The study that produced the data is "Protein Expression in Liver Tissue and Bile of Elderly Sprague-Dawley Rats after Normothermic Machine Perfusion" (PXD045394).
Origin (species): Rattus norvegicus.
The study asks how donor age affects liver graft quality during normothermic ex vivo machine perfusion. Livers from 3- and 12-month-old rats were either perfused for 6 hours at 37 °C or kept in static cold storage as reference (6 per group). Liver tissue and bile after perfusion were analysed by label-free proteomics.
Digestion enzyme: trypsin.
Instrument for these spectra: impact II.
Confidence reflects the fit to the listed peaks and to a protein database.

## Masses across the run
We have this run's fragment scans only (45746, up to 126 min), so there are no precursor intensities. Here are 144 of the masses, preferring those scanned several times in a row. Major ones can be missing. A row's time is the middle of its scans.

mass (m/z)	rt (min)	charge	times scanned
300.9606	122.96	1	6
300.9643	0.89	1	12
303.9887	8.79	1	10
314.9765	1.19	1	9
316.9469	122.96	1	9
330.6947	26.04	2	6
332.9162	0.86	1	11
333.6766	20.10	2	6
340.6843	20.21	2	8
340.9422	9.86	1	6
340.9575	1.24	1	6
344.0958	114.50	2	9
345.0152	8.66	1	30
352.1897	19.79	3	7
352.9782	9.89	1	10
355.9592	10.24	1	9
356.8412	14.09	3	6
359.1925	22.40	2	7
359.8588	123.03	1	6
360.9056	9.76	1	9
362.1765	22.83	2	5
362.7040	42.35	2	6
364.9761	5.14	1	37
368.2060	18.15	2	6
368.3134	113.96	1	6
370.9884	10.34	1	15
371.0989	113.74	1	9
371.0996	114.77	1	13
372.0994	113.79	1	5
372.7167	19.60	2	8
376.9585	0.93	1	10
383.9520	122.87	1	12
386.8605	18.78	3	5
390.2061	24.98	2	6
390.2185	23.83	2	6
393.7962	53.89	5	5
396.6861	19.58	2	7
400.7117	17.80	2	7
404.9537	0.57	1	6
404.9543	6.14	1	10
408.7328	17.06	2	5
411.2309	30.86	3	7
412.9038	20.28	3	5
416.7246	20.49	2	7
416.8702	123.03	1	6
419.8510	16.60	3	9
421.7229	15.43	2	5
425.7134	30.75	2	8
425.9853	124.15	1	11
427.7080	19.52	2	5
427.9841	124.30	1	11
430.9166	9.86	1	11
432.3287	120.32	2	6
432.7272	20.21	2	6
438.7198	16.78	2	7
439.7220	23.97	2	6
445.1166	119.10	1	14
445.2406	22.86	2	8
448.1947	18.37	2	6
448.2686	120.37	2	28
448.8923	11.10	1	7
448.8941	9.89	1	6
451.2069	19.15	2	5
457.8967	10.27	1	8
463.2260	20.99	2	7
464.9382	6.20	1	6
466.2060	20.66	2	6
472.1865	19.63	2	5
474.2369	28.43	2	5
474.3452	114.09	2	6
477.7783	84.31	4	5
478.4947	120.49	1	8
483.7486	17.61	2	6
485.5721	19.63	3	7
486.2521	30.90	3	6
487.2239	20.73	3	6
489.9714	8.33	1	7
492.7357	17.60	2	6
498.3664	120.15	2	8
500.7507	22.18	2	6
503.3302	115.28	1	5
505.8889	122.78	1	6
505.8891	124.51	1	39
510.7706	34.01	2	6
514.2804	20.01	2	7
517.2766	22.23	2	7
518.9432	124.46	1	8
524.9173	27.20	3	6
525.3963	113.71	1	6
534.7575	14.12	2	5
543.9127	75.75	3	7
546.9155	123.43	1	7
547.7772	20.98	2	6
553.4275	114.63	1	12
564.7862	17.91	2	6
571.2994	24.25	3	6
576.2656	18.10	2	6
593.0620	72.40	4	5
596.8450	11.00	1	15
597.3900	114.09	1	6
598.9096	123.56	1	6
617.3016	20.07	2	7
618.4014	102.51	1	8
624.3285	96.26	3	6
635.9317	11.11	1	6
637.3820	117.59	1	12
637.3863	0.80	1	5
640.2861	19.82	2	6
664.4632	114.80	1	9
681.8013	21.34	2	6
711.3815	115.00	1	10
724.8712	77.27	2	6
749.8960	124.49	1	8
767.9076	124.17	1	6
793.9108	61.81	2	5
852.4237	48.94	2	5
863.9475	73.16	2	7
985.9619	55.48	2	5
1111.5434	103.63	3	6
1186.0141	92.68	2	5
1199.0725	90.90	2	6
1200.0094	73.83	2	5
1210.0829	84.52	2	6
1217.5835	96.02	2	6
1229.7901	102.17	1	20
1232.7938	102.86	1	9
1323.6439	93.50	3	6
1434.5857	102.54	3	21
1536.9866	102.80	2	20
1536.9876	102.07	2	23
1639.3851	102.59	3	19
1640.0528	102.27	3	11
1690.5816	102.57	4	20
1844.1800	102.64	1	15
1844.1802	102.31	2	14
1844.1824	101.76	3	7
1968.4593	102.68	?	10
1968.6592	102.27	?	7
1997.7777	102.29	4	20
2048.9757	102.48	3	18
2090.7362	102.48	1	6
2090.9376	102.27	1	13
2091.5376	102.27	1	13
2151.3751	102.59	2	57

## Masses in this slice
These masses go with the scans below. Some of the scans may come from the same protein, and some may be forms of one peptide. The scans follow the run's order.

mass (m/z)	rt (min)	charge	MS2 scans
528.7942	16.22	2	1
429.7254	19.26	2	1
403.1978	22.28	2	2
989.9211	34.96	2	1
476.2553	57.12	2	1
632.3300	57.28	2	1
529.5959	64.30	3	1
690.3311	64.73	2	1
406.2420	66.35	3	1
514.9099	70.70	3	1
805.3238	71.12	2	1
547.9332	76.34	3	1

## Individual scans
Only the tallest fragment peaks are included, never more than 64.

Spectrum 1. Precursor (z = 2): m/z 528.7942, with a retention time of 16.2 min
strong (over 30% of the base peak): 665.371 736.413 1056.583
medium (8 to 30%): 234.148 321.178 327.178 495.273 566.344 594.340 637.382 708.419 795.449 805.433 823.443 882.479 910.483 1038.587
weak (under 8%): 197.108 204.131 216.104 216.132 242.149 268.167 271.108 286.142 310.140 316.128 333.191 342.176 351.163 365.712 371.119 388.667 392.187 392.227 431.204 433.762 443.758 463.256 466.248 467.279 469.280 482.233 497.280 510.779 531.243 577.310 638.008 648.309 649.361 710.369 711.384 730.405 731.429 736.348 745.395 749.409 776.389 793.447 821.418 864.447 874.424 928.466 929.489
Putative peptide: (ac)-AGRPAVAASSK 99%
Fragment assignments:
216.13: y2-H2O
234.15: y2
242.15: int. AVA
268.17: int. PAV
321.18: y3
327.18: b3
333.19: b7^2+
365.71: y8^2+
443.76: y9^2+
463.26: y5
495.27: b5
566.34: a6
577.31: b6-NH3
594.34: b6
637.38: a7
665.37: b7
708.42: a8
730.41: y8
736.41: b8
795.45: a9
805.43: b9-H2O
823.44: b9
882.48: a10
910.48: b10
1056.58: p

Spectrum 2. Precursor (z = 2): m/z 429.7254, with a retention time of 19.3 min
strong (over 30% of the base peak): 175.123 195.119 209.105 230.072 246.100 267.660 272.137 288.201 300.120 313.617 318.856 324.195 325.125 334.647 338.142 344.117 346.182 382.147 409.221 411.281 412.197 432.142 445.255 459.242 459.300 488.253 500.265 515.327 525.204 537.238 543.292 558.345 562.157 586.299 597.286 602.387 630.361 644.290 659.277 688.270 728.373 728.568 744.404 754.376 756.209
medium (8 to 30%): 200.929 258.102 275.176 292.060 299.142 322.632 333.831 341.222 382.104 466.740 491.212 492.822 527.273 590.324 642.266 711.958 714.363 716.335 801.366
Putative peptide: NNDNLLR 65% / something else 35%
Fragment assignments:
288.20: y2
344.12: b3
515.33: y4
630.36: y5
744.40: y6

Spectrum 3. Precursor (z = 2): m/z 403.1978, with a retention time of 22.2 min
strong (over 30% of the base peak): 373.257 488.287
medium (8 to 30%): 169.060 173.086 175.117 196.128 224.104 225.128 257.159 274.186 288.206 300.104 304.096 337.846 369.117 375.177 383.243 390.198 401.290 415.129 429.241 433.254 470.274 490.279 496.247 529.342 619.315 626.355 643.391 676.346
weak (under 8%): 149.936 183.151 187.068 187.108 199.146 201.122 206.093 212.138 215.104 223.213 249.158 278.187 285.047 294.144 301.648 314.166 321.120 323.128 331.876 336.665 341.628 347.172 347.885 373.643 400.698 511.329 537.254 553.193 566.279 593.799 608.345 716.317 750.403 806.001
Putative peptide: EGMDVVR 99%
Fragment assignments:
169.06: b2-H2O
175.12: y1
187.07: b2
187.11: int. DV-CO
215.10: int. DV
257.16: y2-NH3
274.19: y2
300.10: b3-H2O
301.65: y5-NH3^2+
304.10: int. GMD
373.26: y3
415.13: b4-H2O
470.27: y4-H2O
488.29: y4
619.32: y5
676.35: y6

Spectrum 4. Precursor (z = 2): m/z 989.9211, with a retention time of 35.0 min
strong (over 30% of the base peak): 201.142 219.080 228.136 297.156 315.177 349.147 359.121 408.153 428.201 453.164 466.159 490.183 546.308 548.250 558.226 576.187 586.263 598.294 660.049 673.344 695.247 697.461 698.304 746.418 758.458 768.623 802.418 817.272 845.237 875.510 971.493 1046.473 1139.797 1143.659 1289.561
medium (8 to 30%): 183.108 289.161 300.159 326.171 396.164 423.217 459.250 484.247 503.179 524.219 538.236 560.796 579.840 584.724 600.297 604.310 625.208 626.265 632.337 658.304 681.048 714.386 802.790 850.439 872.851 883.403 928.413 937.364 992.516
Putative peptide: NLSMEDNEEDGAQTGVNR 90%
Fragment assignments:
228.14: b2
289.16: y2
297.16: b3-H2O
359.12: int. EDN
428.20: b4-H2O
546.31: y5
558.23: b5-NH3
802.42: y8
1046.47: y10
1289.56: y12

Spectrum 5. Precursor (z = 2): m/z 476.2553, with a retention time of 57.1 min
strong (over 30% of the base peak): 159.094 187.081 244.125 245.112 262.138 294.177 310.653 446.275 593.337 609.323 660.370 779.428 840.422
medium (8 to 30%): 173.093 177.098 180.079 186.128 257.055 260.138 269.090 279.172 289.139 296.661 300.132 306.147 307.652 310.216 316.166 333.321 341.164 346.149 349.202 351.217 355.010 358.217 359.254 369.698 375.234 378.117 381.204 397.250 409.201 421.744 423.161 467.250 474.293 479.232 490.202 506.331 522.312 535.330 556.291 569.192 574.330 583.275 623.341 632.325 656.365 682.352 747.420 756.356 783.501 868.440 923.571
Putative peptide: ATWFALSR 98%
Fragment assignments:
159.09: immonium W
173.09: b2
341.16: b3-H2O
375.23: y3
381.20: y6-H2O^2+
446.28: y4
467.25: p-H2O^2+
593.34: y5
779.43: y6

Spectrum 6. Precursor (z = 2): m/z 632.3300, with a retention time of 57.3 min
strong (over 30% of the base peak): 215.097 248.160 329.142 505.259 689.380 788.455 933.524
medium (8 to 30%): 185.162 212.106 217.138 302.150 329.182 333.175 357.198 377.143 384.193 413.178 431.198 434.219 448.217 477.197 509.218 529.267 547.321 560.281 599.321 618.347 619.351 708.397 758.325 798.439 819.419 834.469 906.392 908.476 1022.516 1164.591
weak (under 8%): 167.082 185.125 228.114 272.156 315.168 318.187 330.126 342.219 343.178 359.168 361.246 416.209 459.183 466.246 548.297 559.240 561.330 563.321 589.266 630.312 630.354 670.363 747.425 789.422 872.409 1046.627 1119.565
Putative peptide: VDNFVALATGEK 99%
Fragment assignments:
315.17: y3-H2O
329.14: b3
333.18: y3
377.14: int. DNF
416.21: y4-H2O
434.22: y4
459.18: b4-NH3
505.26: y5
618.35: y6
689.38: y7
788.46: y8
1164.59: y11

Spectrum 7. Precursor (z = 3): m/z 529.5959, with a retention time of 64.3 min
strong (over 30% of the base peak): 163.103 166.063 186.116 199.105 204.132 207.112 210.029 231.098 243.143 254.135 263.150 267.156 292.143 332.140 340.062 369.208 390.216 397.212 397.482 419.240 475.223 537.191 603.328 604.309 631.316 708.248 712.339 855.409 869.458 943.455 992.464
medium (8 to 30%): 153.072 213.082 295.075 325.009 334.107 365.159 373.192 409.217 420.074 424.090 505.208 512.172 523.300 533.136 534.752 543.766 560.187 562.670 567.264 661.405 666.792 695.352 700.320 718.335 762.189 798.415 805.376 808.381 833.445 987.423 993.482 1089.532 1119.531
Putative peptide: TPGLEPHGFNFWGK 99%
Fragment assignments:
199.11: b2
204.13: y2
369.21: b4
373.19: y3-NH3
390.22: y3
855.41: y7
992.46: y8
1089.53: y9

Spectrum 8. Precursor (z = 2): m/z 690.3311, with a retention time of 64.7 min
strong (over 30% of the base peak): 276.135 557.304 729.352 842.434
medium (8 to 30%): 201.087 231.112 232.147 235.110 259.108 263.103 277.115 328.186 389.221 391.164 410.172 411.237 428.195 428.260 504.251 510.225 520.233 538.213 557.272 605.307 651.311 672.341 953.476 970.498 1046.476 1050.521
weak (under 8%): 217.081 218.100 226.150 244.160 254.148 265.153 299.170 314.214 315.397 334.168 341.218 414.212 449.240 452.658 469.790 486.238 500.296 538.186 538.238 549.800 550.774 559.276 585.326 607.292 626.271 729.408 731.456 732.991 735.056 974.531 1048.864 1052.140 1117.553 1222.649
Putative peptide: FDFQIGDEPVGR 99%
Fragment assignments:
235.11: a2
254.15: int. PVG
263.10: b2
276.14: int. FQ
299.17: int. QIG
389.22: int. FQI
391.16: int. DFQ
410.17: b3
411.24: y4-NH3
428.26: y4
538.24: b4
550.77: y10-NH3^2+
557.30: y5
559.28: y10^2+
651.31: b5
672.34: y6
729.35: y7
842.43: y8
953.48: y9-NH3
970.50: y9
1117.55: y10

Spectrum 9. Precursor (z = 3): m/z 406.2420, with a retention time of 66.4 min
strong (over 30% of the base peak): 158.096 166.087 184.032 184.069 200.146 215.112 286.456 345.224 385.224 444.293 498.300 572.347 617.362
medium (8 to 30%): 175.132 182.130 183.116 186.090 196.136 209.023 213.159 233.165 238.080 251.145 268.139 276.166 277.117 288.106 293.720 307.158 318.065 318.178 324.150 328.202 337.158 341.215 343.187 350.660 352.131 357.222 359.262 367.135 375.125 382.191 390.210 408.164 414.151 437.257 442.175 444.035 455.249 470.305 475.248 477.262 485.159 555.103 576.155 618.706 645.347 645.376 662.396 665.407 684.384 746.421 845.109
Putative peptide: RDLLFQVLGR 99%
Fragment assignments:
215.11: y2-NH3
328.20: y3-NH3
345.22: y3
357.22: a3
385.22: b3
444.29: y4
470.31: a4
498.30: b4
572.35: y5
645.38: b5

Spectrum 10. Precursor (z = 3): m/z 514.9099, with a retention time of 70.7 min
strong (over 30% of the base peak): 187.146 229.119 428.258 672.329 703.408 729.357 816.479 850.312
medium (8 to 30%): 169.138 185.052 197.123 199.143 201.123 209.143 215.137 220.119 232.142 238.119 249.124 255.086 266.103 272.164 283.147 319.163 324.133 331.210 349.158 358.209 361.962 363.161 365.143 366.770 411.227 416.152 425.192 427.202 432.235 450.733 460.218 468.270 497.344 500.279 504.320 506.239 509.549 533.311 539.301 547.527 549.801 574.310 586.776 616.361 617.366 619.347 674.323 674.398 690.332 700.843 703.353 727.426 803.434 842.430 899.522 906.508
Compared with scan 8, this peptide measures about 163.06 Da heavier. The peaks in common include that scan's y4, y6, y7 and y8.
Putative peptide: YFDFQIGDEPVGR 90%
Fragment assignments:
232.14: y2
283.15: a2
331.21: y3
428.26: y4
539.30: y5-H2O
672.33: y6
690.33: y12^2+
729.36: y7
842.43: y8

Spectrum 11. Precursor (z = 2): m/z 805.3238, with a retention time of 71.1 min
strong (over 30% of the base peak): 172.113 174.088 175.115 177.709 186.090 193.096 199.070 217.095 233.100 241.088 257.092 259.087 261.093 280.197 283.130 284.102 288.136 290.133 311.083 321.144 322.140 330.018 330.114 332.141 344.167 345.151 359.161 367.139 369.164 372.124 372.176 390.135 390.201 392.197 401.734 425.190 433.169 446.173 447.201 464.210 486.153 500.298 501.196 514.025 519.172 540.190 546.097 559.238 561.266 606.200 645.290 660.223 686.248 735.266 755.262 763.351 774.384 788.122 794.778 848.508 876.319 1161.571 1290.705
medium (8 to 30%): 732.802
Putative peptide: EEMENANFGFTGYT 90%
Fragment assignments:
283.13: y2
322.14: y3-H2O
372.12: b3-H2O
390.14: b3
519.17: b4
645.29: y6
686.25: b6-H2O

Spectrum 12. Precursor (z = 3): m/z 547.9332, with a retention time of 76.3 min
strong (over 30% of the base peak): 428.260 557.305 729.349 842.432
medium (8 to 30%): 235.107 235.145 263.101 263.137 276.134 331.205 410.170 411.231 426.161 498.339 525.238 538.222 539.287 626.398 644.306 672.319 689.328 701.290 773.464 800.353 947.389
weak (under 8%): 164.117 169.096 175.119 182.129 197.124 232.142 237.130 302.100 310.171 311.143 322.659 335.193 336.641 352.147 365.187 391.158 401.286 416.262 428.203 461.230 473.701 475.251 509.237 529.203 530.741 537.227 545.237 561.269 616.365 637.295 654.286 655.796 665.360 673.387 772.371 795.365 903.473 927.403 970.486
Compared with scan 10, this peptide measures about 99.07 Da heavier. The peaks in common include that scan's y2, y3, y4, y6, y7 and y8.
Putative peptide: VYFDFQIGDEPVGR 99%
Fragment assignments:
175.12: y1
232.14: y2
235.11: int. FD-CO
235.15: a2
263.10: int. FD
263.14: b2
276.13: int. FQ
331.21: y3
391.16: int. DFQ
410.17: int. FDF
411.23: y4-NH3
426.16: int. YFD
428.26: y4
525.24: b4
539.29: y5-H2O
557.31: y5
654.29: b5-H2O
672.32: y6
729.35: y7
800.35: b6
842.43: y8
970.49: y9

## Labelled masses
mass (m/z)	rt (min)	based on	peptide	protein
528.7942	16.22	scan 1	(ac)-AGRPAVAASSK	Uqcrb
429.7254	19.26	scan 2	NNDNLLR (uncertain)	Capza2 (or a close relative), if the peptide is right
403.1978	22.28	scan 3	EGMDVVR	Ppib
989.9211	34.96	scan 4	NLSMEDNEEDGAQTGVNR	Tdo2
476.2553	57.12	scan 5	ATWFALSR	Atp1a1
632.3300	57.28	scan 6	VDNFVALATGEK	Ppib
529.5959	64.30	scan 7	TPGLEPHGFNFWGK	Tdo2
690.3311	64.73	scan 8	FDFQIGDEPVGR	Ppib
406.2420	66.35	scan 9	RDLLFQVLGR	Farsb
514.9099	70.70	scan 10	YFDFQIGDEPVGR	Ppib
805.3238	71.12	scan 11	EEMENANFGFTGYT	a variant or close relative of Yjefn3
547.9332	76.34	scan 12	VYFDFQIGDEPVGR	Ppib

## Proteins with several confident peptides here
- Scans 3, 6, 8, 10 and 12: 5 peptides of Peptidyl-prolyl cis-trans isomerase B (Ppib, P24368). These scans cover residues 46-59, 73-84 and 174-180 of its 216 residues.
- Scans 4 and 7: 2 peptides of Tryptophan 2,3-dioxygenase (Tdo2, P21643). These scans cover residues 17-34 and 212-225 of its 406 residues.